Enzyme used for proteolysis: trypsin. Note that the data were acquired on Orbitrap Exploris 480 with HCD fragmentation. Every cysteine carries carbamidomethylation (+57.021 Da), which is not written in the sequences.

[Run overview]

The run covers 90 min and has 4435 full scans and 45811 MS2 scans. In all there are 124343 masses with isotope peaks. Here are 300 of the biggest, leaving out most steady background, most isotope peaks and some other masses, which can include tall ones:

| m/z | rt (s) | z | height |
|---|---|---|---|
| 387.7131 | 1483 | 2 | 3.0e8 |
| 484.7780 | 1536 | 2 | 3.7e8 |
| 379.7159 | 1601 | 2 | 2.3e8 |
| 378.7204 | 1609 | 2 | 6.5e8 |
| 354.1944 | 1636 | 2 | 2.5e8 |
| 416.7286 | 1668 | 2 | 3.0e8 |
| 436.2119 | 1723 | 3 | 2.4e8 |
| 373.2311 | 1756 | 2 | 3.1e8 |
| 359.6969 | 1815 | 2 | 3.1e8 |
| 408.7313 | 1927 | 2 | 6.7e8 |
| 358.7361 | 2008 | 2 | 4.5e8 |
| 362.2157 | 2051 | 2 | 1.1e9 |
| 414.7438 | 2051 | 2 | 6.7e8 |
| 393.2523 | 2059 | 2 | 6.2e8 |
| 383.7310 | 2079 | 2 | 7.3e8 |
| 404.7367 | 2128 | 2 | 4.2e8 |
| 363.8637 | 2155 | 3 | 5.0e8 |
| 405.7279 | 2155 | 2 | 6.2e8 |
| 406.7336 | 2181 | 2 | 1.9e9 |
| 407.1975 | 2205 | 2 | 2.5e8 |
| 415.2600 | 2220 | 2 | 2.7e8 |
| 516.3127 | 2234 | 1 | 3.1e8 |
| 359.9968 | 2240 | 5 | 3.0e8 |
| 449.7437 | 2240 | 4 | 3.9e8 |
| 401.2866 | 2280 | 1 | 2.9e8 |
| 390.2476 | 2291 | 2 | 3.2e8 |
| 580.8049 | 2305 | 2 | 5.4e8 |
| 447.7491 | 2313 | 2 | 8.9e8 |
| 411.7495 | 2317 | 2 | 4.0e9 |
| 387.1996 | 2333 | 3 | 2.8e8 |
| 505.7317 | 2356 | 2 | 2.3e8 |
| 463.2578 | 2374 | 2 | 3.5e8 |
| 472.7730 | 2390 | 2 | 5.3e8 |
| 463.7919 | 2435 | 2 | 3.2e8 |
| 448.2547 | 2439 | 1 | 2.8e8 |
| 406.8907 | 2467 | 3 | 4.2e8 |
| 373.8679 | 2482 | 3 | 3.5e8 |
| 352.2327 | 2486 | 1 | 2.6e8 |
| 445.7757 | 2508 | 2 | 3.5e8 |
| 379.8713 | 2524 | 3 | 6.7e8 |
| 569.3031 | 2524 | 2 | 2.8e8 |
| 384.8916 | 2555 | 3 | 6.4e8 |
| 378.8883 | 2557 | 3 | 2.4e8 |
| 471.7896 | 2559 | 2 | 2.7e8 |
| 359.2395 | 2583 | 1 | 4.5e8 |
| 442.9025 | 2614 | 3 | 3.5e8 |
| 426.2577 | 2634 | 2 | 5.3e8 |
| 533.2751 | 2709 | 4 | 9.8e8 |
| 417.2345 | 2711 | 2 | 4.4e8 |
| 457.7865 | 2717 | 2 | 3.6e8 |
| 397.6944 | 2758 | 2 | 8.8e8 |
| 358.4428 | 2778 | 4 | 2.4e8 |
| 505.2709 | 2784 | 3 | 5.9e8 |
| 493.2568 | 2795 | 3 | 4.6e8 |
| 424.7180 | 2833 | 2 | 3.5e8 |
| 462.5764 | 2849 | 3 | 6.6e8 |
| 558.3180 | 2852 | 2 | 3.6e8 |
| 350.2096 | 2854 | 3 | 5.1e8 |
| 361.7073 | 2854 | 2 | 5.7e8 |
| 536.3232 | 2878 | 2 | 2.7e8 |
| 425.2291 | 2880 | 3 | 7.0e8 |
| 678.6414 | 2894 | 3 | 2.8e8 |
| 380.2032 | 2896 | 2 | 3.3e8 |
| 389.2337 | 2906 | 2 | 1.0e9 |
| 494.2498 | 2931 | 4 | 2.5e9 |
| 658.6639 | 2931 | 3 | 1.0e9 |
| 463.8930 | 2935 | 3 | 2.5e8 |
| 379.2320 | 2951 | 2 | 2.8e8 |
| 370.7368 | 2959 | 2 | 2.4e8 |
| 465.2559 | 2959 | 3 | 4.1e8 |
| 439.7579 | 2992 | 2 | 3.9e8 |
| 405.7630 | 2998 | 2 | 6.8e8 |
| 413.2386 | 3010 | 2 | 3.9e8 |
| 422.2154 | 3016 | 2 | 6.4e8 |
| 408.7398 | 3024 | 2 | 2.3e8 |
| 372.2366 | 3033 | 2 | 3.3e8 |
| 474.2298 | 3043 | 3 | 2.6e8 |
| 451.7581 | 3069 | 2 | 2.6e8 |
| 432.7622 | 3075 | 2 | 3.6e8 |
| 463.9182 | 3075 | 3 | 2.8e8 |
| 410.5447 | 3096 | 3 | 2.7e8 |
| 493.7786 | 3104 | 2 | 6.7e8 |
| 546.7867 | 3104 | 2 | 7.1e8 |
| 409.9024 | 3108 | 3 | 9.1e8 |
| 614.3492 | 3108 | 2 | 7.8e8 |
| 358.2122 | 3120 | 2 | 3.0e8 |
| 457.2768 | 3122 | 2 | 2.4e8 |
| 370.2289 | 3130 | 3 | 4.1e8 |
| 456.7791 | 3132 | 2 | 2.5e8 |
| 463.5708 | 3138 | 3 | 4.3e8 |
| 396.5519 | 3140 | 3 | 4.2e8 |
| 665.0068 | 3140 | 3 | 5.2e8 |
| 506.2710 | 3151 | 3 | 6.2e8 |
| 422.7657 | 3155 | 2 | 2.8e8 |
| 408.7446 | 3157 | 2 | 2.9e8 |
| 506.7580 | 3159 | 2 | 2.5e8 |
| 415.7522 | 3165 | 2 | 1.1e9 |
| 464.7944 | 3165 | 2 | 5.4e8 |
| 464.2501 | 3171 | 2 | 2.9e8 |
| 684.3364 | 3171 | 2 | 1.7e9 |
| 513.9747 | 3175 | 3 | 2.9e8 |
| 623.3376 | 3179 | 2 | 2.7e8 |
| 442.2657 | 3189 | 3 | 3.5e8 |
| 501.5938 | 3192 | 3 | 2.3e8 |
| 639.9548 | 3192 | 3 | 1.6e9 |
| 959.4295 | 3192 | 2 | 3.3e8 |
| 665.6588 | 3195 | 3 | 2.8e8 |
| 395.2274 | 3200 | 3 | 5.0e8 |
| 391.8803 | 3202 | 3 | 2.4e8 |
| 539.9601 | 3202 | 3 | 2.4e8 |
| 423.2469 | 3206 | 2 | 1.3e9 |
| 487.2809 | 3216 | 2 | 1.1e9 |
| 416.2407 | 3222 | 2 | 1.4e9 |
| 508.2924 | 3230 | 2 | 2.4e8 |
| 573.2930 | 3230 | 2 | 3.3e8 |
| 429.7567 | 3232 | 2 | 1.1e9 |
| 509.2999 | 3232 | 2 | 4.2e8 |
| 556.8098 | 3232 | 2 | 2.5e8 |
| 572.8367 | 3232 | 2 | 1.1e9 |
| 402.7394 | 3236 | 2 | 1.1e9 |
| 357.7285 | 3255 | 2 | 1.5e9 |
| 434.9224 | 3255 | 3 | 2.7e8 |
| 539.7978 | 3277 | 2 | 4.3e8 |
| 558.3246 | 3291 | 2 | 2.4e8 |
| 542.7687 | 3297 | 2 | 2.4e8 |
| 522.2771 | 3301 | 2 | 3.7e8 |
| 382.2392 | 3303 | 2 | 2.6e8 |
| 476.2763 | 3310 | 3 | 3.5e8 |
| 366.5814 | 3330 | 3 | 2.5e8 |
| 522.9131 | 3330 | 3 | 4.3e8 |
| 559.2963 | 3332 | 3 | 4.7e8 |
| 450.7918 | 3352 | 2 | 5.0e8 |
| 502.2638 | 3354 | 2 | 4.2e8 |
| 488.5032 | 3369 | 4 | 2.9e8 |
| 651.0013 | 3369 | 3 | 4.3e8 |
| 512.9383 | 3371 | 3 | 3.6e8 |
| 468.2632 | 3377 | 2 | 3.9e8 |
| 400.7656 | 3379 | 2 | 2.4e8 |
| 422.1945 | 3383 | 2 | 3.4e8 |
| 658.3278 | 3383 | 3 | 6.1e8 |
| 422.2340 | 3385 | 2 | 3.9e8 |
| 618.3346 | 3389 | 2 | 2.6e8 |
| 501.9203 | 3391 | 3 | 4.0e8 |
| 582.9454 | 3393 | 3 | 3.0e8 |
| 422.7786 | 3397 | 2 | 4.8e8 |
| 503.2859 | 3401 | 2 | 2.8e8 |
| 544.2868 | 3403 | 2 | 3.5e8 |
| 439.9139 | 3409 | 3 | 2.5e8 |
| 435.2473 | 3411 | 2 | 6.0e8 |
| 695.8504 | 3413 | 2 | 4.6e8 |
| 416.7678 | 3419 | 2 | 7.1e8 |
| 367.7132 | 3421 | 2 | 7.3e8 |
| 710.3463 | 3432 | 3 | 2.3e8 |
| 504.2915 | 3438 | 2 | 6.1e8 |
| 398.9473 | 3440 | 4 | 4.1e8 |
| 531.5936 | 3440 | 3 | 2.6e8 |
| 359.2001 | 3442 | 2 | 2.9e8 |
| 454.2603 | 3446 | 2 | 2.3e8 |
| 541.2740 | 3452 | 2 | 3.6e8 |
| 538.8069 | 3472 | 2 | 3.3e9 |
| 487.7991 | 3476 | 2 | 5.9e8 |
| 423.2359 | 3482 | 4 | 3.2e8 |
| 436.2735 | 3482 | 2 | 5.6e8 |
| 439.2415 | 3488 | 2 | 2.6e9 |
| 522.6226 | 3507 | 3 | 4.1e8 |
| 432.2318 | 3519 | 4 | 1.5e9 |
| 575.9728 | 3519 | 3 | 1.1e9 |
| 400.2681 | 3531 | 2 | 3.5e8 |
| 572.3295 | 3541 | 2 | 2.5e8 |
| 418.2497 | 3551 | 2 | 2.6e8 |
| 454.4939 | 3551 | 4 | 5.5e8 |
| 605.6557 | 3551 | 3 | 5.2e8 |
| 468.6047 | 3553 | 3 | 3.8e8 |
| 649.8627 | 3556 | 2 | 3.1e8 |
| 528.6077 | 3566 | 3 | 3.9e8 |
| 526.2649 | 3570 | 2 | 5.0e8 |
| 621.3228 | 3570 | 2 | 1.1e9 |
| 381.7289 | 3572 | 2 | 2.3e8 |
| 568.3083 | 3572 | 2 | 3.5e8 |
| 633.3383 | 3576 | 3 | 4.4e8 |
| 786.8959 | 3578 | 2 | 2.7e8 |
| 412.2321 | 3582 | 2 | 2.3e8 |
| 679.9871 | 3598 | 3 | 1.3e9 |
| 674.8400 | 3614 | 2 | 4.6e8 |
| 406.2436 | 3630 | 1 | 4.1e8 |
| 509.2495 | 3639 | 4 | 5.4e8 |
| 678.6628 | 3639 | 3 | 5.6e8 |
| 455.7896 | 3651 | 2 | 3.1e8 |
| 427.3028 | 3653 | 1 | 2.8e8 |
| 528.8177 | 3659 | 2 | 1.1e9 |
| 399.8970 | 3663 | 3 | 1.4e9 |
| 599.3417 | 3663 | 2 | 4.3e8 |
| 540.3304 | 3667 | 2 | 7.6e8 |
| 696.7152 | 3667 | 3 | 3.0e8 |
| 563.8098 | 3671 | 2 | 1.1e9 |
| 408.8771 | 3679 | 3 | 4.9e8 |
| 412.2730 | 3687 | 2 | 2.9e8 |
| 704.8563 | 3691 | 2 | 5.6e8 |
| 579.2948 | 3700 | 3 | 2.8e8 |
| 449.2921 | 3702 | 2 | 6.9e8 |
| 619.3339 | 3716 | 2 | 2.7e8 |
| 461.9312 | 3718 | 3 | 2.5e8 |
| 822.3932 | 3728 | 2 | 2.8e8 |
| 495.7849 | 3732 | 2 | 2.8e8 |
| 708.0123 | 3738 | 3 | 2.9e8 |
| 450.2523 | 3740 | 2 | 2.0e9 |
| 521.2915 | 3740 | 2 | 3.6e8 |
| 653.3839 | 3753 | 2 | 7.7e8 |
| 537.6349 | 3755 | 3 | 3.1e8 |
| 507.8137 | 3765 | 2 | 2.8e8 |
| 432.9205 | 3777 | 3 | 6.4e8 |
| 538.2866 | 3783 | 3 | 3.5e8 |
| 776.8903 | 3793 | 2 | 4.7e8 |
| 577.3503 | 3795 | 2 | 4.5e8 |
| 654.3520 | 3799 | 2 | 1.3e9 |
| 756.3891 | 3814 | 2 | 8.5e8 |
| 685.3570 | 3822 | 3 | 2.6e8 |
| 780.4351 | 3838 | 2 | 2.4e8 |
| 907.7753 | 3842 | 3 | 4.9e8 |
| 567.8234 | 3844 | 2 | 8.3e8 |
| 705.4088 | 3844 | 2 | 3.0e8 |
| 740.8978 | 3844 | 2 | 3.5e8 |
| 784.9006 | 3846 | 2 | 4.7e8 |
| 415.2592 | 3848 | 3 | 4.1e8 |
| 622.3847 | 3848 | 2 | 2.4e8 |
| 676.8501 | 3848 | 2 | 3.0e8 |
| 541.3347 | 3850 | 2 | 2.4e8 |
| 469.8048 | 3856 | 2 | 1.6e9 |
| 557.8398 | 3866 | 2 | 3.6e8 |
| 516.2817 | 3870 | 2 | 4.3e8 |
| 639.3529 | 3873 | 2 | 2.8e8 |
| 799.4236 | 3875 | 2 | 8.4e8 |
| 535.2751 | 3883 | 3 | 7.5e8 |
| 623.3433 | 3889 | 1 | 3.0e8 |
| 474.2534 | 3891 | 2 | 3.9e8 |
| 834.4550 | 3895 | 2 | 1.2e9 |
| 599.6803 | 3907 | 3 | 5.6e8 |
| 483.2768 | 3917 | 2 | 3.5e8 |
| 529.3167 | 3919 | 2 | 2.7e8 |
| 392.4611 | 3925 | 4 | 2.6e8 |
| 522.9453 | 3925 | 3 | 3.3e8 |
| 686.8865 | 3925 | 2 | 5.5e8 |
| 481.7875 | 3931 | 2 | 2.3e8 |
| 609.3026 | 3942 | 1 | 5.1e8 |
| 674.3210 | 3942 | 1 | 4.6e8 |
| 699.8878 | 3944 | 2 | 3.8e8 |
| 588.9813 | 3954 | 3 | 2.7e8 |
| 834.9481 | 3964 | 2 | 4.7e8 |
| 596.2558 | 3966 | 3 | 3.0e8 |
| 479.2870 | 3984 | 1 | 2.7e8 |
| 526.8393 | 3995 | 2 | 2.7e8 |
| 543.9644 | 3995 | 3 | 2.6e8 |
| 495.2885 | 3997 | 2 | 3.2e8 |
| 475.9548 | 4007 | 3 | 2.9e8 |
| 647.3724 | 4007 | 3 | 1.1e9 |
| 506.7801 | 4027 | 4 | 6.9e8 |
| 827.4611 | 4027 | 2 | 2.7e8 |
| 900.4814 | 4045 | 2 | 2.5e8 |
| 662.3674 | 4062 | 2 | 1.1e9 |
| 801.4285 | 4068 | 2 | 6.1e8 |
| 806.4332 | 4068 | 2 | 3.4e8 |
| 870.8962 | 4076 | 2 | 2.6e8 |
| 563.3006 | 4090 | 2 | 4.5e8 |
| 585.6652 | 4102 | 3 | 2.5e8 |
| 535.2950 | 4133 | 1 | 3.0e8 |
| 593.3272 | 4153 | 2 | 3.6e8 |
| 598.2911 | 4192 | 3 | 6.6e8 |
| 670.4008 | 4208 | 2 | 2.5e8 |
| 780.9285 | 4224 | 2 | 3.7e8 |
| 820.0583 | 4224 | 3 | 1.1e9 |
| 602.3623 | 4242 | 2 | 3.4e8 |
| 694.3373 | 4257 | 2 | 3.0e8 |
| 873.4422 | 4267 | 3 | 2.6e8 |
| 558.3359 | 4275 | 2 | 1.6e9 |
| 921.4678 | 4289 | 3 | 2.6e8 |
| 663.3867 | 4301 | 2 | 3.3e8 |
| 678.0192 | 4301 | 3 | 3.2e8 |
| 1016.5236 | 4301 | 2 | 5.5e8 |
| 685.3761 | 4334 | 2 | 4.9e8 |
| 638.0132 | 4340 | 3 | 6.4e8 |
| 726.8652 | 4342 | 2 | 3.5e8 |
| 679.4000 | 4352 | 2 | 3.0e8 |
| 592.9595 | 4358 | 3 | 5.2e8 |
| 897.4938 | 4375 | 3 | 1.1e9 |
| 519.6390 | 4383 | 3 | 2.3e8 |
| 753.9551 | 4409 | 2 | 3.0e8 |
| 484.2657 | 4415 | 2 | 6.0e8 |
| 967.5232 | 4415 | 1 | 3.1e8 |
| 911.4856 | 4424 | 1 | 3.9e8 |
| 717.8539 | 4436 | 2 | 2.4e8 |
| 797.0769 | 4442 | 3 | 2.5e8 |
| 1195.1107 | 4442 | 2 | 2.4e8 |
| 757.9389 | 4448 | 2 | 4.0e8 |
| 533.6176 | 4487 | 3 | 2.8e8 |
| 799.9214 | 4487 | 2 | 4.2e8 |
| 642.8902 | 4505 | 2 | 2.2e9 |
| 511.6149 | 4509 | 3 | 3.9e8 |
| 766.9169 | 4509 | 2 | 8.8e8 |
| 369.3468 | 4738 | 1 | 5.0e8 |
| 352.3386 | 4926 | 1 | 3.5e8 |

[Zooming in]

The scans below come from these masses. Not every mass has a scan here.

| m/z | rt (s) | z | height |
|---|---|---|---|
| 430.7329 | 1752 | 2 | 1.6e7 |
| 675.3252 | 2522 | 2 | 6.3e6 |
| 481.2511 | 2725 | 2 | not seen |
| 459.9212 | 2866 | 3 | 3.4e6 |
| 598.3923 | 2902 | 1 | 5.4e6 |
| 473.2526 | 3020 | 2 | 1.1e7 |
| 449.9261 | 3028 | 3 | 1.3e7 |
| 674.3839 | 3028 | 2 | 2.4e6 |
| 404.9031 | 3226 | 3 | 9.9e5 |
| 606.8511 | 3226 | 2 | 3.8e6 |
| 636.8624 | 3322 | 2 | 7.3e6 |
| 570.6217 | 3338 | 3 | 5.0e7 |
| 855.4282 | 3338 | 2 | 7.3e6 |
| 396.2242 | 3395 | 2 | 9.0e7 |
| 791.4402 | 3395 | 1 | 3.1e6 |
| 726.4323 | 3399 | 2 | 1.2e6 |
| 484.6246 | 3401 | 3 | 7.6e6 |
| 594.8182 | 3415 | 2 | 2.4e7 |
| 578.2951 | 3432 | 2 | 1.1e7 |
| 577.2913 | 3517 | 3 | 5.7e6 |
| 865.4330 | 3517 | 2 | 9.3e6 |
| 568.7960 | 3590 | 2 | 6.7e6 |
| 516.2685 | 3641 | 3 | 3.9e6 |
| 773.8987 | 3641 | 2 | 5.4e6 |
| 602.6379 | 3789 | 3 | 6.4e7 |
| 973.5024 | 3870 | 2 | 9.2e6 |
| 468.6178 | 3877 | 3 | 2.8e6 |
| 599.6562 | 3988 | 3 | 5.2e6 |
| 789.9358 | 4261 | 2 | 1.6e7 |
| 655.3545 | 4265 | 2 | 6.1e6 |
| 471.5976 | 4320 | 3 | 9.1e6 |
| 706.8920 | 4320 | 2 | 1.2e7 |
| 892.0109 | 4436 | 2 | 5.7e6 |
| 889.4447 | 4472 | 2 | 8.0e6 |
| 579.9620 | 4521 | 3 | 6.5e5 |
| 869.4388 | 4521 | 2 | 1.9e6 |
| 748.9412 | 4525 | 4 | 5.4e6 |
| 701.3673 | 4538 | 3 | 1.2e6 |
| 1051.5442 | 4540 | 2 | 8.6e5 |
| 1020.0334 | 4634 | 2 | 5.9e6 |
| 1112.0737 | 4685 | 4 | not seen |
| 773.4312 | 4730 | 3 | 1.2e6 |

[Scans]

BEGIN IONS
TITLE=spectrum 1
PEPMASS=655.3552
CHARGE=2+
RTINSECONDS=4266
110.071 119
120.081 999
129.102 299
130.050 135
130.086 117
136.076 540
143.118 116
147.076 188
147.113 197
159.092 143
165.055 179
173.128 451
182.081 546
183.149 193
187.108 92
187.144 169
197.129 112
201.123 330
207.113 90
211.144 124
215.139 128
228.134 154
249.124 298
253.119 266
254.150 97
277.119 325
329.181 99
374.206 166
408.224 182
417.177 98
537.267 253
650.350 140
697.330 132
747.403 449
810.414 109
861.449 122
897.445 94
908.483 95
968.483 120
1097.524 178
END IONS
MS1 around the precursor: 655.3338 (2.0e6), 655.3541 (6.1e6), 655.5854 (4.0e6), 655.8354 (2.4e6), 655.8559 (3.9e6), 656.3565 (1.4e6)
Top candidate: no peptide assigned

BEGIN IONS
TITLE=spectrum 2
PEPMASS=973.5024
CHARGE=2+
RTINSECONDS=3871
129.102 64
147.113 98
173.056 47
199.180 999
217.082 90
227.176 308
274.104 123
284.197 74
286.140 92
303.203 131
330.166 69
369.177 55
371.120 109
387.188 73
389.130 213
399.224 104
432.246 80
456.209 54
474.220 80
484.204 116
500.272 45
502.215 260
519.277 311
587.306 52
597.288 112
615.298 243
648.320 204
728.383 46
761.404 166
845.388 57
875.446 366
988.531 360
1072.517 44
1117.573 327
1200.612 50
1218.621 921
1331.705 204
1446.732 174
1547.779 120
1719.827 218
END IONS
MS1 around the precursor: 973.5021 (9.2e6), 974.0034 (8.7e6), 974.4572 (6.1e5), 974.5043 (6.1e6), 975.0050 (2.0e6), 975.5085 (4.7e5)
Top candidate: LIGDTDITELNLESEGVK - 0.99
Interpreted peaks: {"y1": 147.113, "y3": 303.203, "y4": 432.246, "y5": 519.277, "y6": 648.320, "y7": 761.404, "y8": 875.446, "y9": 988.531, "y10": 1117.573, "y11": 1218.621, "y12": 1331.705, "y13": 1446.732, "y14": 1547.779, "y16": 1719.827, "b2": 227.176, "b3": 284.197, "b4": 399.224, "b5": 500.272, "b6": 615.298, "b7": 728.383, "y1-H2O": 129.102, "y11-H2O": 1200.612, "b6-H2O": 597.288, "a2": 199.180, "a6": 587.306, "GD internal": 173.056, "DT internal": 217.082, "GDT internal": 274.104, "IGD internal": 286.140, "TDI internal": 330.166, "IGDT internal": 387.188, "GDTD internal": 389.130}

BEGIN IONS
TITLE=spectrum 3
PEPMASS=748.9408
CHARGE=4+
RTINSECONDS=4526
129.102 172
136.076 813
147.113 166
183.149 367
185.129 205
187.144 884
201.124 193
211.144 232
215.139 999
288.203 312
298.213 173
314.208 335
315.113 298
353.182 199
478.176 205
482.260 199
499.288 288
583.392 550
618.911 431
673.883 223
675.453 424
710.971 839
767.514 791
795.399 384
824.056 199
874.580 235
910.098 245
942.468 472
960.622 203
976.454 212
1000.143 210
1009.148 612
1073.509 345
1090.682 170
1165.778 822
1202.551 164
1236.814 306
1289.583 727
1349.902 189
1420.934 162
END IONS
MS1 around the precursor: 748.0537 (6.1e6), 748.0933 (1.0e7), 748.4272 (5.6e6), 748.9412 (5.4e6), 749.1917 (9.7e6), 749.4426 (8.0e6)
Top candidate: TLVANPGCYPTATLLALAPLLRKGLLQK - 0.99
Interpreted peaks: {"y1": 147.113, "y10": 1165.778, "y10++": 583.392, "y11": 1236.814, "y11++": 618.911, "y12": 1349.902, "y12++": 675.453, "y13": 1420.934, "y13++": 710.971, "y14++": 767.514, "y15++": 824.056, "y16++": 874.580, "y17++": 910.098, "y18++": 960.622, "y19++": 1009.148, "y20++": 1090.682, "b2": 215.139, "b3": 314.208, "b5": 499.288, "b9": 976.454, "b10": 1073.509, "y1-H2O": 129.102, "y19-H2O++": 1000.143, "b5-NH3": 482.260, "a2": 187.144, "PL-CO internal": 183.149, "LA internal": 185.129, "PL internal": 211.144, "LLA internal": 298.213, "PGC internal": 315.113, "PGCY internal": 478.176, "imm(Y)": 136.076}

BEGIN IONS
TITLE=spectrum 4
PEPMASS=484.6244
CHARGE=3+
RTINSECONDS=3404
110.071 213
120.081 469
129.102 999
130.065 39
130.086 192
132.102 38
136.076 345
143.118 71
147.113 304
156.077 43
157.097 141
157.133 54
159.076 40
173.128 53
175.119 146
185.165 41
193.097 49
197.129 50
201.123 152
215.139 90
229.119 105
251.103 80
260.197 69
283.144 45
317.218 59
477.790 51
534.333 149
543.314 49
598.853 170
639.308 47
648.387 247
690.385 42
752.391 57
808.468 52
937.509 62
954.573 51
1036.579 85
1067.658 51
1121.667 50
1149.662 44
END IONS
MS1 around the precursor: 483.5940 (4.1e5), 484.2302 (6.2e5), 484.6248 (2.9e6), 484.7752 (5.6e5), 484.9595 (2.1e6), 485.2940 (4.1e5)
Top candidate: GVVELGERVPVGIK - 0.99
Interpreted peaks: {"y1": 147.113, "y2": 260.197, "y3": 317.218, "y9": 954.573, "y9++": 477.790, "y10": 1067.658, "y10++": 534.333, "y11++": 598.853, "y12++": 648.387, "b2": 157.097, "b10": 1036.579, "y1-NH3": 130.086, "a2": 129.102, "VP internal": 197.129, "VE-CO internal": 201.123, "VE internal": 229.119}

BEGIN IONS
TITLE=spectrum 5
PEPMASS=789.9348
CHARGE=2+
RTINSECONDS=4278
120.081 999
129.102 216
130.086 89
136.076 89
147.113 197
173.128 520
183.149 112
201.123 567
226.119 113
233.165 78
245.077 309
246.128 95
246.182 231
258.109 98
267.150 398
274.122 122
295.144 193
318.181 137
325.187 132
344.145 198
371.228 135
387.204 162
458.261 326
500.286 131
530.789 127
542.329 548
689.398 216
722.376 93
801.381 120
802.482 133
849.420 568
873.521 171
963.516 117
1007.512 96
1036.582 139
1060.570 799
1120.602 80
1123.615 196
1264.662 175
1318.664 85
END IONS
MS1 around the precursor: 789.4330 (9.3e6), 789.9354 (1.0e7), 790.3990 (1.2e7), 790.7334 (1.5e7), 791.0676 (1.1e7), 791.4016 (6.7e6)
Top candidate: LFGVSIIPPGGSIGQH - 0.35; else anything else - 0.65
Interpreted peaks: {"y9": 849.420, "b3": 318.181, "a2": 233.165, "imm(F)": 120.081}

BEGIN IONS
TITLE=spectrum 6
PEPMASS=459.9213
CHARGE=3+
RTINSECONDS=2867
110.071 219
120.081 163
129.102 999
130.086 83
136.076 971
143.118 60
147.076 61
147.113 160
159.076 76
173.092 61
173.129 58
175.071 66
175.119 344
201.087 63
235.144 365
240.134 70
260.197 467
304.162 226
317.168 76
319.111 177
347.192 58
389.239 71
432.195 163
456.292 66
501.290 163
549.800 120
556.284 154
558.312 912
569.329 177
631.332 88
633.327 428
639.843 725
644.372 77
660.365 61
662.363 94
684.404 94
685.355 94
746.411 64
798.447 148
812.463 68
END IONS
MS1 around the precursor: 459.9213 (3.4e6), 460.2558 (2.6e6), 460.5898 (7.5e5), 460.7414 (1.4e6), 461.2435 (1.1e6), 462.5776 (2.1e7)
Top candidate: VYNSVILREER - 0.90
Interpreted peaks: {"y1": 175.119, "y2": 304.162, "y8++": 501.290, "y9++": 558.312, "y10++": 639.843, "y6-NH3": 798.447, "y9-NH3++": 549.800, "y10-NH3++": 631.332, "a2": 235.144, "imm(Y)": 136.076}

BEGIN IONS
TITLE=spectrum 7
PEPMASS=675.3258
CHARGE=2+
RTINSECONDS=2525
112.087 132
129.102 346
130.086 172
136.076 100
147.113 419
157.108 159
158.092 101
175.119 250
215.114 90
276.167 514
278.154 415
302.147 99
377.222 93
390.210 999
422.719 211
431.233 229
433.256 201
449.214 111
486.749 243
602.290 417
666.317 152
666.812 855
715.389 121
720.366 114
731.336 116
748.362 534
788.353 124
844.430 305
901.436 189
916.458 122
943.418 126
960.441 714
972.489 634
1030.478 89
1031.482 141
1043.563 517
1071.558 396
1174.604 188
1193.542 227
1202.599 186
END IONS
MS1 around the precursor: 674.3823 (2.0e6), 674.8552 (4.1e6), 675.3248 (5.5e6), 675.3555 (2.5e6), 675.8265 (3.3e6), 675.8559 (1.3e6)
Top candidate: RYELGEPDASGR - 0.99
Interpreted peaks: {"y1": 175.119, "y4": 390.210, "y6": 602.290, "y7": 731.336, "y8": 788.353, "y9": 901.436, "y10": 1030.478, "y11": 1193.542, "b3": 449.214, "b6": 748.362, "b8": 960.441, "b9": 1031.482, "y1-H2O": 157.108, "y1-NH3": 158.092, "y2-NH3": 215.114, "y3-NH3": 302.147, "b8-NH3": 943.418, "a6": 720.366, "precursor-H2O++": 666.317, "precursor-NH3++": 666.812, "imm(R-NH3)": 112.087, "imm(Y)": 136.076}

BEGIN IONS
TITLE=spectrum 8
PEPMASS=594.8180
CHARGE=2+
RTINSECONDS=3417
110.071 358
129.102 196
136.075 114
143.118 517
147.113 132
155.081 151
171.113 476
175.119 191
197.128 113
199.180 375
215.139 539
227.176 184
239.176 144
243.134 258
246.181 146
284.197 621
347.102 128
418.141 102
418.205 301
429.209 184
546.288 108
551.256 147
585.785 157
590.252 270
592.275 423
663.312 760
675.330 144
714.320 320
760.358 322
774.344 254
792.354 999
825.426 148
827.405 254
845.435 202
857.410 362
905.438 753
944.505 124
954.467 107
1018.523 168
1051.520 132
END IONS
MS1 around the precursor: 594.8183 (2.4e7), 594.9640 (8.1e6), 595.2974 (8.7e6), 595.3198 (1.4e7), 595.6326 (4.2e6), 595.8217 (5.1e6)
Top candidate: GLLLEAGCEVK - 0.99
Interpreted peaks: {"y1": 147.113, "y2": 246.181, "y5": 592.275, "y6": 663.312, "y7": 792.354, "y8": 905.438, "y9": 1018.523, "b2": 171.113, "b3": 284.197, "y1-H2O": 129.102, "y7-H2O": 774.344, "a2": 143.118, "LL-CO internal": 199.180, "LL internal": 227.176, "GCE internal": 347.102, "EAGC internal": 418.141}
Probably co-isolated: EIVGLEIDGNK, charge 2, m/z 593.82; its peaks: b2 243.134, y5 546.288, y6 675.330, y8 845.435, y9 944.505

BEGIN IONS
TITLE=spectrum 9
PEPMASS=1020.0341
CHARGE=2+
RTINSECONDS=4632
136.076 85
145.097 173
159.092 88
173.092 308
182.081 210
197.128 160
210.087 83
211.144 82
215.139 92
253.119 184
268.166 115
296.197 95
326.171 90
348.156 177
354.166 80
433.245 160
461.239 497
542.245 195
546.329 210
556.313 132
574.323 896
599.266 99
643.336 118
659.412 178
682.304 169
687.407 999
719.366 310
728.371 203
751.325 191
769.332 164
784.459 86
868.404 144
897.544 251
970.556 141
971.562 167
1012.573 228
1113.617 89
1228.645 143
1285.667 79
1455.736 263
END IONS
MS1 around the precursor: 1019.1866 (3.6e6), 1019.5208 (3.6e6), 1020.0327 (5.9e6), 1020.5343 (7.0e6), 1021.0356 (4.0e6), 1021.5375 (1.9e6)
Top candidate: IPSYILPIDTDGTSVLTAY - 0.99
Interpreted peaks: {"y1": 182.081, "y2": 253.119, "y3": 354.166, "b2": 211.144, "b4": 461.239, "b5": 574.323, "b6": 687.407, "b7": 784.459, "b8": 897.544, "b9": 1012.573, "b10": 1113.617, "b11": 1228.645, "b12": 1285.667, "b5-H2O": 556.313, "b14-H2O": 1455.736, "a4": 433.245, "a5": 546.329, "a6": 659.412, "TA-CO internal": 145.097, "TA internal": 173.092, "LT-H2O internal": 197.128, "LT internal": 215.139, "PID internal": 326.171, "PSY internal": 348.156, "PIDTD internal": 542.245, "PIDTDG internal": 599.266, "imm(Y)": 136.076}

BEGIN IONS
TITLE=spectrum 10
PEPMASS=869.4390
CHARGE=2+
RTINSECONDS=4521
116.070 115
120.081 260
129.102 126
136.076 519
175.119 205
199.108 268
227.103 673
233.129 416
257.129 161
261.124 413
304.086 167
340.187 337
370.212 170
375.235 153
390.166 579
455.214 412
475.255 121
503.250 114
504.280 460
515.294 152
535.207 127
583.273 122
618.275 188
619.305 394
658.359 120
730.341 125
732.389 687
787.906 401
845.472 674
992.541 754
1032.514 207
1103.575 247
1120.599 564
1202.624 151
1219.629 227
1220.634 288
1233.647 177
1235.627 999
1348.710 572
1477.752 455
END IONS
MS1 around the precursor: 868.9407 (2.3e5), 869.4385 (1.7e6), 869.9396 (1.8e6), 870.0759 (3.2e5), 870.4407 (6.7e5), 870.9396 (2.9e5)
Top candidate: YPELDQFIIDELSR - 0.99
Interpreted peaks: {"y1": 175.119, "y3": 375.235, "y4": 504.280, "y5": 619.305, "y6": 732.389, "y7": 845.472, "y8": 992.541, "y9": 1120.599, "y10": 1235.627, "y11": 1348.710, "y12": 1477.752, "y13++": 787.906, "b2": 261.124, "b3": 390.166, "b4": 503.250, "b5": 618.275, "y9-NH3": 1103.575, "a2": 233.129, "a4": 475.255, "PE-CO internal": 199.108, "PE internal": 227.103, "PEL internal": 340.187, "PELD internal": 455.214, "PELDQ internal": 583.273, "PELDQF internal": 730.341, "imm(F)": 120.081, "imm(Y)": 136.076}

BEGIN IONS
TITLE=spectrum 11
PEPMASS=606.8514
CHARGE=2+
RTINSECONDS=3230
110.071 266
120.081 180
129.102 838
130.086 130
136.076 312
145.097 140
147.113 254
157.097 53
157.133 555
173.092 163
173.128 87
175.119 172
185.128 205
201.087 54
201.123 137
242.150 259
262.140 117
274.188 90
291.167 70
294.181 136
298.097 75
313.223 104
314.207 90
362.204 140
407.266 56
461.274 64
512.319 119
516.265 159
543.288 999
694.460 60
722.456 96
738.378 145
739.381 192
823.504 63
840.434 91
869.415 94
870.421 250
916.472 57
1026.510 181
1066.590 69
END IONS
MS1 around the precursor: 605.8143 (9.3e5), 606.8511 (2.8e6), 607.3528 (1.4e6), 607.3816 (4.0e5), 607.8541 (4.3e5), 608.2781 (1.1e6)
Top candidate: RLELPLTQDK - 0.90
Interpreted peaks: {"y1": 147.113, "y2": 262.140, "b4": 512.319, "b6": 722.456, "b7": 823.504, "b9": 1066.590, "y1-H2O": 129.102, "y1-NH3": 130.086, "a6": 694.460}

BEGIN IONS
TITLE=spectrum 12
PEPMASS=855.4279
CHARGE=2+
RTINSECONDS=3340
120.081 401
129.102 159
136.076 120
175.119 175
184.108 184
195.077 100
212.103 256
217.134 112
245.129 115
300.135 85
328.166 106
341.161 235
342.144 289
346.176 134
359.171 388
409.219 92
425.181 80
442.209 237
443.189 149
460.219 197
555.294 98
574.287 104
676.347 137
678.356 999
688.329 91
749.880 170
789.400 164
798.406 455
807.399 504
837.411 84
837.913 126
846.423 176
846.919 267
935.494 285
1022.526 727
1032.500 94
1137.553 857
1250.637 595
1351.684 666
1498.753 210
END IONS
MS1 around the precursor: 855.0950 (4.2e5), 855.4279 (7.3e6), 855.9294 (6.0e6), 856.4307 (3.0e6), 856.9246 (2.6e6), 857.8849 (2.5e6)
Top candidate: NPFTLDSKEPTASFR - 0.99
Interpreted peaks: {"y1": 175.119, "y3": 409.219, "y6": 678.356, "y7": 807.399, "y8": 935.494, "y9": 1022.526, "y10": 1137.553, "y11": 1250.637, "y12": 1351.684, "y12++": 676.347, "y13": 1498.753, "y13++": 749.880, "y14++": 798.406, "b2": 212.103, "b3": 359.171, "b4": 460.219, "b6": 688.329, "b9": 1032.500, "b2-NH3": 195.077, "b3-H2O": 341.161, "b3-NH3": 342.144, "b4-H2O": 442.209, "b4-NH3": 443.189, "b5-H2O": 555.294, "a2": 184.108, "precursor-H2O++": 846.423, "precursor-NH3++": 846.919, "PF-CO internal": 217.134, "PF internal": 245.129, "PFT-H2O internal": 328.166, "PFT internal": 346.176, "PFTLD internal": 574.287, "imm(F)": 120.081}

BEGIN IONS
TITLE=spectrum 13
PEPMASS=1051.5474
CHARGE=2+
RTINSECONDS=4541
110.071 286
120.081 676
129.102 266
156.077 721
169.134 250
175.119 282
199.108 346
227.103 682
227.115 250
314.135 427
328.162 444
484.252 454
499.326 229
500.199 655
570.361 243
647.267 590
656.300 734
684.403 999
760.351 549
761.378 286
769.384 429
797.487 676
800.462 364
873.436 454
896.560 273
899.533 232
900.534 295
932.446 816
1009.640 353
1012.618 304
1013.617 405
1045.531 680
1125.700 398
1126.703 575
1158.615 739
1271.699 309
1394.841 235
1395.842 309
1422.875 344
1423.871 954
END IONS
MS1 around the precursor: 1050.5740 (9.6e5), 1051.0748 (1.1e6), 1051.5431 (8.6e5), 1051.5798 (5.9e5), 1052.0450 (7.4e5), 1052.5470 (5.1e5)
Top candidate: IAPESGEFIIIYLGDGVTAH - 0.99
Interpreted peaks: {"y1": 156.077, "y2": 227.115, "y3": 328.162, "y5": 484.252, "y7": 656.300, "y8": 769.384, "y9": 932.446, "y10": 1045.531, "y11": 1158.615, "y12": 1271.699, "PES internal": 314.135, "PESGE internal": 500.199, "PESGEF internal": 647.267, "imm(H)": 110.071, "imm(F)": 120.081}

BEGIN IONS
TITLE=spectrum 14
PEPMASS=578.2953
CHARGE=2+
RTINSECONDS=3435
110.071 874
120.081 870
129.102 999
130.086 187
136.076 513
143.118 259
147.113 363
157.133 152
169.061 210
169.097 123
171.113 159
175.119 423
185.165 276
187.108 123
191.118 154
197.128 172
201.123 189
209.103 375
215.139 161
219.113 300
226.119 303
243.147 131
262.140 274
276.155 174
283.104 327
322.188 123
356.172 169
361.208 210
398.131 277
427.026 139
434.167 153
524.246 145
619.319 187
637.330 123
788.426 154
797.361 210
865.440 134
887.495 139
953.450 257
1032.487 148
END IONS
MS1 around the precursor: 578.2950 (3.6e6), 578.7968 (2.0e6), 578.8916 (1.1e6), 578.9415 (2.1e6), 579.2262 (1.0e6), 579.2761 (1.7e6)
Top candidate: ADVHTICVGLA - 0.75; else anything else - 0.25
Interpreted peaks: {"b5": 524.246, "b6": 637.330, "b7": 797.361, "b9": 953.450, "b2-H2O": 169.061, "b6-H2O": 619.319, "imm(H)": 110.071}

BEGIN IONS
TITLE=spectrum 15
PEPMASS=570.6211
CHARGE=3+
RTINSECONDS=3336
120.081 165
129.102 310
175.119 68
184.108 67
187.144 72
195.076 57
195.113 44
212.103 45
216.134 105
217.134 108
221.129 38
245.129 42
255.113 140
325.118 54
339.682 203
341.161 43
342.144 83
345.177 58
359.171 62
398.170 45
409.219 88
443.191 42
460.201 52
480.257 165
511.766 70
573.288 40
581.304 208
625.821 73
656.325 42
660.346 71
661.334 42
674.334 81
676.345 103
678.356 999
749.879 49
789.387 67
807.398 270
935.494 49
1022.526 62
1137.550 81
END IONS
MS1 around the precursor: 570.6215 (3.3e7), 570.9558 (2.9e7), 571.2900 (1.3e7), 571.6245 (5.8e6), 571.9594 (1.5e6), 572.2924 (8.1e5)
The same neutral mass as scan 12, at another charge and at about the same time. Shared peaks include scan 12's y3, y6, y7, y8, y9, y10, y12++ and y13++.
Top candidate: NPFTLDSKEPTASFR - 0.99
Interpreted peaks: {"y1": 175.119, "y3": 409.219, "y4": 480.257, "y5": 581.304, "y6": 678.356, "y6++": 339.682, "y7": 807.398, "y8": 935.494, "y9": 1022.526, "y9++": 511.766, "y10": 1137.550, "y11++": 625.821, "y12++": 676.345, "y13++": 749.879, "b2": 212.103, "b3": 359.171, "y6-H2O": 660.346, "y6-NH3": 661.334, "y7-H2O": 789.387, "b2-NH3": 195.076, "b3-H2O": 341.161, "b3-NH3": 342.144, "b4-NH3": 443.191, "a2": 184.108, "SK internal": 216.134, "PF-CO internal": 217.134, "PF internal": 245.129, "SKE internal": 345.177, "DSKE internal": 460.201, "imm(F)": 120.081}

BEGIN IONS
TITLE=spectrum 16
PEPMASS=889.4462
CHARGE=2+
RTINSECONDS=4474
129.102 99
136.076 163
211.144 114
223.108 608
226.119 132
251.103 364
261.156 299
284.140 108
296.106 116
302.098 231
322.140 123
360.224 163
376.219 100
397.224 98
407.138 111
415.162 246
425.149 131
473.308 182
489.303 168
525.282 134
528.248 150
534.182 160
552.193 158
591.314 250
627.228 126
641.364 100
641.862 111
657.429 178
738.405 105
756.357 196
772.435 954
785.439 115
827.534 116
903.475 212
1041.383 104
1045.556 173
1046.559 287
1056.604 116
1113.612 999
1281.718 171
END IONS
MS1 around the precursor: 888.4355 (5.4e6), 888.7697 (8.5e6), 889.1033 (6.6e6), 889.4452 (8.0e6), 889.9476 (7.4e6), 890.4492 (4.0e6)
Top candidate: SYADDLPLMPWLQTK - 0.99
Interpreted peaks: {"y3": 376.219, "y4": 489.303, "y6": 772.435, "y7": 903.475, "y9": 1113.612, "b2": 251.103, "b3": 322.140, "b5": 552.193, "y1-H2O": 129.102, "b5-H2O": 534.182, "a2": 223.108, "LP internal": 211.144, "PW internal": 284.140, "ADD internal": 302.098, "PWL internal": 397.224, "PWLQ internal": 525.282, "PLMPWL internal": 738.405, "imm(Y)": 136.076}

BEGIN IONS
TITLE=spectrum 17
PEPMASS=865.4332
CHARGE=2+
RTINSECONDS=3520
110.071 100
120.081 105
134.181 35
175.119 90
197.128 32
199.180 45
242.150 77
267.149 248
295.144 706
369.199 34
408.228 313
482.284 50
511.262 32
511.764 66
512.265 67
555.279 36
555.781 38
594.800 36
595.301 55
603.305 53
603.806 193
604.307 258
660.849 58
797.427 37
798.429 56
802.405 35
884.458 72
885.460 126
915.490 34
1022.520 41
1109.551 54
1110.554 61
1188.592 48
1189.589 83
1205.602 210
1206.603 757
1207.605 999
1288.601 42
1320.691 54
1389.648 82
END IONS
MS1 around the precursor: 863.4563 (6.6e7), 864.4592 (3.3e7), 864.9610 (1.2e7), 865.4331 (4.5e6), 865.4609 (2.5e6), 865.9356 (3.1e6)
Top candidate: AAVVTDEELEQELQR - 0.85; else anything else - 0.15
Interpreted peaks: {"y1": 175.119, "y6": 802.405, "y7": 915.490, "y10": 1288.601, "y11": 1389.648, "b3": 242.150}

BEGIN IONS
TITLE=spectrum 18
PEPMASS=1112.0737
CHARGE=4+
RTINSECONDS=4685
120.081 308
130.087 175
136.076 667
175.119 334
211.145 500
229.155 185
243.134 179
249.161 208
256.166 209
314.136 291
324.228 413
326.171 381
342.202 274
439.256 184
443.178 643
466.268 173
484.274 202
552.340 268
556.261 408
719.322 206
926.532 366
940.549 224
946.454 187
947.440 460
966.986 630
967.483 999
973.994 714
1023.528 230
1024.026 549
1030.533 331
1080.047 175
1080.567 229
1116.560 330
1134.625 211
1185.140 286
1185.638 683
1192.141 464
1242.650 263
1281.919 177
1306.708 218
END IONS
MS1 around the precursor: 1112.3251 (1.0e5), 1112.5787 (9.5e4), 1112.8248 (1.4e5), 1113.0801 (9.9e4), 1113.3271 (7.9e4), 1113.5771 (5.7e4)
Top candidate: none found

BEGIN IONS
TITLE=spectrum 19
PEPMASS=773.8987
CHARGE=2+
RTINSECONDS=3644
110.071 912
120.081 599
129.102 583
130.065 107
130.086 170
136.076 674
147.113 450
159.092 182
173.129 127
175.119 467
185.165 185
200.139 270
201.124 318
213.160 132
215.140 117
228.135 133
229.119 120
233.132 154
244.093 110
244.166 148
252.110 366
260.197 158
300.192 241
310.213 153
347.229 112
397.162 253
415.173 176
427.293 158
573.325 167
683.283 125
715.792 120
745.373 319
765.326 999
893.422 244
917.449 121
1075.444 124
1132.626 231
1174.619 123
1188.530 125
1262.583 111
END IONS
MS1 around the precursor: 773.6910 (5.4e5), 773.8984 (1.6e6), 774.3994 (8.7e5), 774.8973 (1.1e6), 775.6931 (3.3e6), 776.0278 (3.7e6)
Top candidate: HNYPYDIDGLVIK - 0.99
Interpreted peaks: {"y1": 147.113, "y2": 260.197, "y10": 1132.626, "b2": 252.110, "b3": 415.173, "b9": 1075.444, "b10": 1188.530, "y1-H2O": 129.102, "y1-NH3": 130.086, "b3-H2O": 397.162, "imm(H)": 110.071, "imm(Y)": 136.076}

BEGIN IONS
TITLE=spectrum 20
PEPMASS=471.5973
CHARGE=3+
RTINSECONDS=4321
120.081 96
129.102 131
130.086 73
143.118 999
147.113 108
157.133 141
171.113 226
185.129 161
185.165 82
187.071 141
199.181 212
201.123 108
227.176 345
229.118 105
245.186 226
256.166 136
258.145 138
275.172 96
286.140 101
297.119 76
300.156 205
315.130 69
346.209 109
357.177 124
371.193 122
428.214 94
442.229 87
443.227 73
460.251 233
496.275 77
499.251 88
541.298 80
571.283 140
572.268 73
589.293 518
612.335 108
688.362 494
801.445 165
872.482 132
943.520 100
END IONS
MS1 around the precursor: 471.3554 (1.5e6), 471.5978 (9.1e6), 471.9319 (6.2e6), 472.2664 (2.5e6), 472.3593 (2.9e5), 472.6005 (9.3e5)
Top candidate: GLDALAALVENAQK - 0.99
Interpreted peaks: {"y1": 147.113, "y2": 275.172, "y3": 346.209, "y4": 460.251, "y5": 589.293, "y6": 688.362, "y7": 801.445, "y8": 872.482, "y9": 943.520, "b2": 171.113, "b3": 286.140, "b4": 357.177, "b6": 541.298, "b7": 612.335, "y1-H2O": 129.102, "y1-NH3": 130.086, "y4-NH3": 443.227, "y5-H2O": 571.283, "y5-NH3": 572.268, "a2": 143.118, "a3": 258.145, "AL-CO internal": 157.133, "AL internal": 185.129, "DA internal": 187.071, "LD-CO internal": 201.123, "LD internal": 229.118, "ALA internal": 256.166, "ENA-H2O internal": 297.119, "LDA internal": 300.156, "ENA internal": 315.130, "DALA internal": 371.193}

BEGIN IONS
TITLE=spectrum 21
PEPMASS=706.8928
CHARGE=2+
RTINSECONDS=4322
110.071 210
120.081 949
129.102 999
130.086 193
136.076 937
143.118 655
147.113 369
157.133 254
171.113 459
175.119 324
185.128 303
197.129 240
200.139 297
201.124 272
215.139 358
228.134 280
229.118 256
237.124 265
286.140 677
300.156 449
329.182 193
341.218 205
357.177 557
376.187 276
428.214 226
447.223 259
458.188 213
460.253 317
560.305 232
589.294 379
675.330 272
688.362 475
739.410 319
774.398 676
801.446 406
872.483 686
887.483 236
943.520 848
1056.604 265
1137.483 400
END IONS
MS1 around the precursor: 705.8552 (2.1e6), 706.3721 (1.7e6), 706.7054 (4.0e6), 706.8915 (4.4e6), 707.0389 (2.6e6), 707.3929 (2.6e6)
The same neutral mass as scan 20, in a different charge state and at about the same time. Shared peaks include scan 20's b4, y1, y4, y5, y6, y7, y8 and y9.
Top candidate: GLDALAALVENAQK - 0.98
Interpreted peaks: {"y1": 147.113, "y4": 460.253, "y5": 589.294, "y6": 688.362, "y7": 801.446, "y8": 872.483, "y9": 943.520, "y10": 1056.604, "b2": 171.113, "b3": 286.140, "b4": 357.177, "y1-H2O": 129.102, "y1-NH3": 130.086, "y3-NH3": 329.182, "a2": 143.118, "AL-CO internal": 157.133, "AL internal": 185.128, "LD-CO internal": 201.124, "LD internal": 229.118, "LDA internal": 300.156}

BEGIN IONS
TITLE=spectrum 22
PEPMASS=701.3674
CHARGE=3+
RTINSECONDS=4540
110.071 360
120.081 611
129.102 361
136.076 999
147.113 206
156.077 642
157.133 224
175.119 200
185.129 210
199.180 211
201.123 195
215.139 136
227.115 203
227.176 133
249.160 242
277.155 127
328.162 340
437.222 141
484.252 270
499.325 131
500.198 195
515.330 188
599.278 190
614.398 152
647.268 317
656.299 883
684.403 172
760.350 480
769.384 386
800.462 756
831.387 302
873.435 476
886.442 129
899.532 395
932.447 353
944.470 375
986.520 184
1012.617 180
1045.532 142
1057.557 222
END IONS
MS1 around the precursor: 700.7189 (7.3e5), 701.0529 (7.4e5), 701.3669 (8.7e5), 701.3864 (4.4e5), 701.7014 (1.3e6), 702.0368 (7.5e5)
The same neutral mass as scan 13, in a different charge state and at about the same time. The peaks in common include scan 13's y1, y2, y3, y5, y7, y8, y9 and y10.
Top candidate: IAPESGEFIIIYLGDGVTAH - 0.99
Interpreted peaks: {"y1": 156.077, "y2": 227.115, "y3": 328.162, "y5": 484.252, "y6": 599.278, "y7": 656.299, "y8": 769.384, "y9": 932.447, "y10": 1045.532, "b2": 185.129, "b8": 831.387, "b9": 944.470, "b10": 1057.557, "a2": 157.133, "II-CO internal": 199.180, "VT internal": 201.123, "II internal": 227.176, "IY-CO internal": 249.160, "IY internal": 277.155, "PESGE internal": 500.198, "PESGEF internal": 647.268, "imm(H)": 110.071, "imm(F)": 120.081, "imm(Y)": 136.076}

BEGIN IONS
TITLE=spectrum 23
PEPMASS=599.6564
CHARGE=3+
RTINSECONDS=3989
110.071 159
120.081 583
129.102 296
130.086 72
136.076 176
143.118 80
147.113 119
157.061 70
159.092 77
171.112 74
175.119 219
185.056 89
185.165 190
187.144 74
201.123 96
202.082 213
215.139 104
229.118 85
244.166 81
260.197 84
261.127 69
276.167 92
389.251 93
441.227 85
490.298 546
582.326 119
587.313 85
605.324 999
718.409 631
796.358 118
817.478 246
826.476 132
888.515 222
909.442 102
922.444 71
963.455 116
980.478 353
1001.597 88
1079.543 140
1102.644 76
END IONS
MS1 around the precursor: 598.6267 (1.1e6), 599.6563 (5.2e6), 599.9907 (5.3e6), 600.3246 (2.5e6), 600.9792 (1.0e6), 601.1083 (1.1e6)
Top candidate: SNNLEHTLAVIDTITR - 0.99
Interpreted peaks: {"y1": 175.119, "y2": 276.167, "y3": 389.251, "y4": 490.298, "y5": 605.324, "y6": 718.409, "y7": 817.478, "y8": 888.515, "y9": 1001.597, "y10": 1102.644, "b2": 202.082, "b7": 796.358, "b8": 909.442, "b9": 980.478, "b10": 1079.543, "y5-H2O": 587.313, "b2-NH3": 185.056, "b9-NH3": 963.455, "AV-CO internal": 143.118, "AV internal": 171.112, "TL-CO internal": 187.144, "ID-CO internal": 201.123, "TL internal": 215.139, "ID internal": 229.118, "imm(H)": 110.071}

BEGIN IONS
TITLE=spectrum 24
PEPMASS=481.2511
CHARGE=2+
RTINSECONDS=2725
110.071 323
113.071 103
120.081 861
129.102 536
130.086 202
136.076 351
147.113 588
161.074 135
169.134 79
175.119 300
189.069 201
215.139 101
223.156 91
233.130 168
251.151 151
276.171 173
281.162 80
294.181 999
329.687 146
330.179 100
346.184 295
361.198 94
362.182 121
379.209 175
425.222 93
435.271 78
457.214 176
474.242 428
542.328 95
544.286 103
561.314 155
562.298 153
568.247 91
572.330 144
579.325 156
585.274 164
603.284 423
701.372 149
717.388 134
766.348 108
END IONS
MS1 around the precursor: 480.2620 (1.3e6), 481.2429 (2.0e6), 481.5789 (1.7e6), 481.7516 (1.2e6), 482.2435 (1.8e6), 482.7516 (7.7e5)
Top candidate: M(ox)LEHFIR - 0.98
Interpreted peaks: {"y1": 175.119, "y3": 435.271, "y4": 572.330, "y5": 701.372, "a2": 233.130, "a3": 362.182, "imm(H)": 110.071, "imm(F)": 120.081}

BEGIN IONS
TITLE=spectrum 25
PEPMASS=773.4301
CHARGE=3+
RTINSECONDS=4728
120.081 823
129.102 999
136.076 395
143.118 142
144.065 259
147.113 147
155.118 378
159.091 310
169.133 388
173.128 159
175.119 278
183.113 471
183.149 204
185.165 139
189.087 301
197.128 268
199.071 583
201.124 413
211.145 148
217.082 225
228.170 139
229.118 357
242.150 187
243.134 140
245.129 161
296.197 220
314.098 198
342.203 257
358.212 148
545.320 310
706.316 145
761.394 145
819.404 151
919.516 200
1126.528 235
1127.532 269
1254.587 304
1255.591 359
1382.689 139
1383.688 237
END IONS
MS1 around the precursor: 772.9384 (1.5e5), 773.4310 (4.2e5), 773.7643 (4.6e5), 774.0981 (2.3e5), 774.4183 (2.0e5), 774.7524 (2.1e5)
Top candidate: DLIVIDPMLATGGSATAAITFLK - 0.45; else DILAYLRLLNNPADRVSFAR as its M+1 isotope - 0.05; else anything else - 0.50
Interpreted peaks (top candidate): {"y1": 147.113, "b2": 229.118, "b3": 342.203, "y1-H2O": 129.102, "a2": 201.124, "imm(F)": 120.081}

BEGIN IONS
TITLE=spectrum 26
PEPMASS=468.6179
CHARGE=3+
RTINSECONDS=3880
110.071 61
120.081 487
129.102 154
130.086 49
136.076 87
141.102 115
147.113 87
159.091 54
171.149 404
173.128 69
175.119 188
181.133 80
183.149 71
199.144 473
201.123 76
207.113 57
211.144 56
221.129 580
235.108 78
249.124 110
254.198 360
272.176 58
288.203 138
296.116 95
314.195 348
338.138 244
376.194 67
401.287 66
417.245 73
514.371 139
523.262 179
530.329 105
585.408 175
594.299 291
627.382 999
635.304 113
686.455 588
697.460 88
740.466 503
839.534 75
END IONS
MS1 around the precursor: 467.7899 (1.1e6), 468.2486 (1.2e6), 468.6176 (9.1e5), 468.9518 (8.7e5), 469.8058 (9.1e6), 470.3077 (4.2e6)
Top candidate: KLAILASIAFNSR - 0.90
Interpreted peaks: {"y1": 175.119, "y3": 376.194, "y4": 523.262, "y5": 594.299, "b7": 697.460, "imm(F)": 120.081}

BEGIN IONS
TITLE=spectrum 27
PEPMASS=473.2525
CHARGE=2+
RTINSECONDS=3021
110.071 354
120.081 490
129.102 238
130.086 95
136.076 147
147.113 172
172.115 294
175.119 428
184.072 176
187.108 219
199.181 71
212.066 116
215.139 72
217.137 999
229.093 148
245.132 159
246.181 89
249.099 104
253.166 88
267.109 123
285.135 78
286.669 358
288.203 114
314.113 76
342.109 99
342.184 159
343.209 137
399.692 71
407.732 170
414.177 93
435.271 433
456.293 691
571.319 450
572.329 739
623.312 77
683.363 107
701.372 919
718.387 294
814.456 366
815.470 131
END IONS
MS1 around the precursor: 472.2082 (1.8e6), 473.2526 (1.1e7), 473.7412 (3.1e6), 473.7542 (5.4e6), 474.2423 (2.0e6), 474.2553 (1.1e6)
Relative to scan 24, this peptide measures about 16.00 Da lighter. Shared peaks include scan 24's y1, y3, y4 and y5.
Top candidate: MLEHFIR - 0.99
Interpreted peaks: {"y1": 175.119, "y2": 288.203, "y3": 435.271, "y4": 572.329, "y4++": 286.669, "y5": 701.372, "y6": 814.456, "y6++": 407.732, "b2": 245.132, "y5-H2O": 683.363, "y5-H2O++": 342.184, "a2": 217.137, "EH-H2O internal": 249.099, "EH internal": 267.109, "HF internal": 285.135, "EHF internal": 414.177, "imm(H)": 110.071, "imm(F)": 120.081}

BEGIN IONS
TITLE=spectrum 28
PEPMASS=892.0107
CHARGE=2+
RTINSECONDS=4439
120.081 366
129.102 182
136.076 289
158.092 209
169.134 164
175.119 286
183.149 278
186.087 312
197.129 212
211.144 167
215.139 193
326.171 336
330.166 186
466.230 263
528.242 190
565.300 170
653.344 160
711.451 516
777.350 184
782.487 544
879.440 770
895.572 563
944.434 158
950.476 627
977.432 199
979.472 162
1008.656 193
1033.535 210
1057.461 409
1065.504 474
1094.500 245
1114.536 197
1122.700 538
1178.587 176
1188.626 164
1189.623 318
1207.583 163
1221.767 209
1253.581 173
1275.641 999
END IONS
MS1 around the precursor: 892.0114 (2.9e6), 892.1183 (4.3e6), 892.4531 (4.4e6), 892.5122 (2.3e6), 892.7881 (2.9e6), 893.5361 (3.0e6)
Top candidate: unknown

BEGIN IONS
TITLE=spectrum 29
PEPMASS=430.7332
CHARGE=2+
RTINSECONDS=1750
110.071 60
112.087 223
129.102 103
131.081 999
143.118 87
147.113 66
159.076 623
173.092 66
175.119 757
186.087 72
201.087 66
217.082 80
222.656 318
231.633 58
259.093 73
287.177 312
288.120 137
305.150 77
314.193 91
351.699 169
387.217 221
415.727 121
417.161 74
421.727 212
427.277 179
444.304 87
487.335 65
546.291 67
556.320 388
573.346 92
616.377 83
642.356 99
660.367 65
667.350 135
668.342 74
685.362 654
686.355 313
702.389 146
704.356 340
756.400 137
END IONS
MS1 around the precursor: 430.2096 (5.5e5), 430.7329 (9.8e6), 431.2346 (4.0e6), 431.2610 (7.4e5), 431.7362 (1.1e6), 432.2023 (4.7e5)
Top candidate: SAEELRR - 0.99
Interpreted peaks: {"y1": 175.119, "y3": 444.304, "y4": 573.346, "y4++": 287.177, "y5": 702.389, "y5++": 351.699, "y6++": 387.217, "b2": 159.076, "b3": 288.120, "b4": 417.161, "y2-NH3": 314.193, "y3-NH3": 427.277, "y4-NH3": 556.320, "y5-NH3": 685.362, "y6-NH3": 756.400, "b6-H2O": 668.342, "a2": 131.081, "precursor-H2O++": 421.727, "AE-CO internal": 173.092, "AE internal": 201.087, "EE internal": 259.093, "imm(R-NH3)": 112.087}

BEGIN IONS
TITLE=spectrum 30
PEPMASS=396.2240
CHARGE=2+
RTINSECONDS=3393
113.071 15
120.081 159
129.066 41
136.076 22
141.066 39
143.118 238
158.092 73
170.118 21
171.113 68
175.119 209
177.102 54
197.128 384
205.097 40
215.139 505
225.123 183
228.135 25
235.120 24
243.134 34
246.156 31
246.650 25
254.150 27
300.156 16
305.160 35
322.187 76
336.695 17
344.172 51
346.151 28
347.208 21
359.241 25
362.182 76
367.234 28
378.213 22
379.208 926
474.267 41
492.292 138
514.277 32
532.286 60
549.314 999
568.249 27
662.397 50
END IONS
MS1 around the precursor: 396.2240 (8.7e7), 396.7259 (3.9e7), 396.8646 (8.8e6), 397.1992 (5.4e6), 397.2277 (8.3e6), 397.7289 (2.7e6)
Top candidate: ELGLGFR - 0.99
Interpreted peaks: {"y1": 175.119, "y2": 322.187, "y3": 379.208, "y4": 492.292, "y4++": 246.650, "y5": 549.314, "y6": 662.397, "b2": 243.134, "b3": 300.156, "y1-NH3": 158.092, "y2-NH3": 305.160, "y3-NH3": 362.182, "y5-NH3": 532.286, "b2-H2O": 225.123, "a2": 215.139, "LG-CO internal": 143.118, "LG internal": 171.113, "GF-CO internal": 177.102, "GF internal": 205.097, "GLG internal": 228.135, "imm(F)": 120.081}

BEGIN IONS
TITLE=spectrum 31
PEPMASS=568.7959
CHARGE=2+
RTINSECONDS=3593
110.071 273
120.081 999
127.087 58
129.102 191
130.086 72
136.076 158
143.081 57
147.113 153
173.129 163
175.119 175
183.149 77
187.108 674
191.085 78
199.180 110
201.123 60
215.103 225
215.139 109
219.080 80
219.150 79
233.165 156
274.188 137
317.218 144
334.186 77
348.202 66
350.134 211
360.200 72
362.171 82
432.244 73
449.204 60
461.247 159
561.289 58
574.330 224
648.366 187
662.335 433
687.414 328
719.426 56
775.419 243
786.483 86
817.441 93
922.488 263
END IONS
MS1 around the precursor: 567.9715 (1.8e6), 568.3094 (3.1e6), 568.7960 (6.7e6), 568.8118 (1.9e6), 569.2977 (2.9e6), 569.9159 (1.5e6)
Top candidate: DVFLTEDGLK - 0.99
Interpreted peaks: {"y1": 147.113, "y3": 317.218, "y4": 432.244, "y5": 561.289, "y6": 662.335, "y7": 775.419, "y8": 922.488, "b2": 215.103, "b3": 362.171, "y1-H2O": 129.102, "y1-NH3": 130.086, "a2": 187.108, "LT internal": 215.139, "imm(F)": 120.081}
Probably co-isolated: SDFVLITGGAR, charge 2, m/z 568.31; its peaks: y1 175.119, b3 350.134, y4 360.200, b4 449.204, y5 461.247, y6 574.330, y7 687.414, y8 786.483

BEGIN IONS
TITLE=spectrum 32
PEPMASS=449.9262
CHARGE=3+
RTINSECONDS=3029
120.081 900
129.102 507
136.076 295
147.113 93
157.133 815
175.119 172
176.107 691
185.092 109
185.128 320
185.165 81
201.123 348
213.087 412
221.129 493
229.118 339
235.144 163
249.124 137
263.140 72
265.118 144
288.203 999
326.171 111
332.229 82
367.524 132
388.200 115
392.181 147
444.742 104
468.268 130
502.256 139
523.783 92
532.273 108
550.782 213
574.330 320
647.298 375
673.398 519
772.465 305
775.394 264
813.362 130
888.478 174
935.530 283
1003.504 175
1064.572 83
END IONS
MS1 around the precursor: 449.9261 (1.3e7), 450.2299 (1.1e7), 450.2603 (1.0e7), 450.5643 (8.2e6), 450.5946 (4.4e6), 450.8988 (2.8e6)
Top candidate: ALVEYVVNQGKK - 0.99
Interpreted peaks: {"y1": 147.113, "y3": 332.229, "y5": 574.330, "y6": 673.398, "y7": 772.465, "y8": 935.530, "y8++": 468.268, "y9": 1064.572, "b2": 185.128, "b8": 888.478, "y1-H2O": 129.102, "y9-H2O++": 523.783, "a2": 157.133, "VEY internal": 392.181, "imm(Y)": 136.076}
Probably co-isolated: FTPDLKDEDIR, charge 3, m/z 450.23; its peaks: y1 175.119, b2 249.124, y2 288.203, y4 532.273, y5 647.298, y6 775.394, y8 1003.504

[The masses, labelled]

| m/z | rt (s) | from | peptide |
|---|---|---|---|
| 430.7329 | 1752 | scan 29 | SAEELRR |
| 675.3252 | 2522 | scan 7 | RYELGEPDASGR |
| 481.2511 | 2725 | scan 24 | M(ox)LEHFIR |
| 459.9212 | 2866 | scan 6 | VYNSVILREER |
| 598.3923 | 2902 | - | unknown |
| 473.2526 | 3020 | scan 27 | MLEHFIR |
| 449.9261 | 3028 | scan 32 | ALVEYVVNQGKK |
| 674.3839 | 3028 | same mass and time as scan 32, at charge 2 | ALVEYVVNQGKK |
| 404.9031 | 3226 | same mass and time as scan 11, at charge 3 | RLELPLTQDK |
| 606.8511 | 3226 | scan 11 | RLELPLTQDK |
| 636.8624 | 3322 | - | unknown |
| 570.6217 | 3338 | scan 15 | NPFTLDSKEPTASFR |
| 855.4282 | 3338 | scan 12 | NPFTLDSKEPTASFR |
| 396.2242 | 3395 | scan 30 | ELGLGFR |
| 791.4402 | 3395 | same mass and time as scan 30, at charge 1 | ELGLGFR |
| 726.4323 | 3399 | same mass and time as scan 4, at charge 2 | GVVELGERVPVGIK |
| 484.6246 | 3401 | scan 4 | GVVELGERVPVGIK |
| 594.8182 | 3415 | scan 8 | GLLLEAGCEVK |
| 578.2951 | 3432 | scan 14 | ADVHTICVGLA (uncertain) |
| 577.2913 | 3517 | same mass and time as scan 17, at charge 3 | AAVVTDEELEQELQR |
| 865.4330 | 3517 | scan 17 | AAVVTDEELEQELQR |
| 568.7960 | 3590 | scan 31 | DVFLTEDGLK |
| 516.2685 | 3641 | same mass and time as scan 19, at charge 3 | HNYPYDIDGLVIK |
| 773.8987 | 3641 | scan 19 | HNYPYDIDGLVIK |
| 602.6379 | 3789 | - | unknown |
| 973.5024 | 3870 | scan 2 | LIGDTDITELNLESEGVK |
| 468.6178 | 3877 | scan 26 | KLAILASIAFNSR |
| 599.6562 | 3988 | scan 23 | SNNLEHTLAVIDTITR |
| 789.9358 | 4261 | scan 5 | LFGVSIIPPGGSIGQH (only a guess) |
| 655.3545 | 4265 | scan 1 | unknown |
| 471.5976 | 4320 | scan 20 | GLDALAALVENAQK |
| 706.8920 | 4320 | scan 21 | GLDALAALVENAQK |
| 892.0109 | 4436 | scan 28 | unknown |
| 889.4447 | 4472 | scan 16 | SYADDLPLMPWLQTK |
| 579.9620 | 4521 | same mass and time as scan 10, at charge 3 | YPELDQFIIDELSR |
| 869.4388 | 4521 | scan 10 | YPELDQFIIDELSR |
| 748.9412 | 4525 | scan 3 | TLVANPGCYPTATLLALAPLLRKGLLQK |
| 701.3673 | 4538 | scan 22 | IAPESGEFIIIYLGDGVTAH |
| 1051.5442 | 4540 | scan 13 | IAPESGEFIIIYLGDGVTAH |
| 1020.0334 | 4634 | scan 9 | IPSYILPIDTDGTSVLTAY |
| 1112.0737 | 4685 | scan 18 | unknown |
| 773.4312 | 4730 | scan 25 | DLIVIDPMLATGGSATAAITFLK (only a guess) |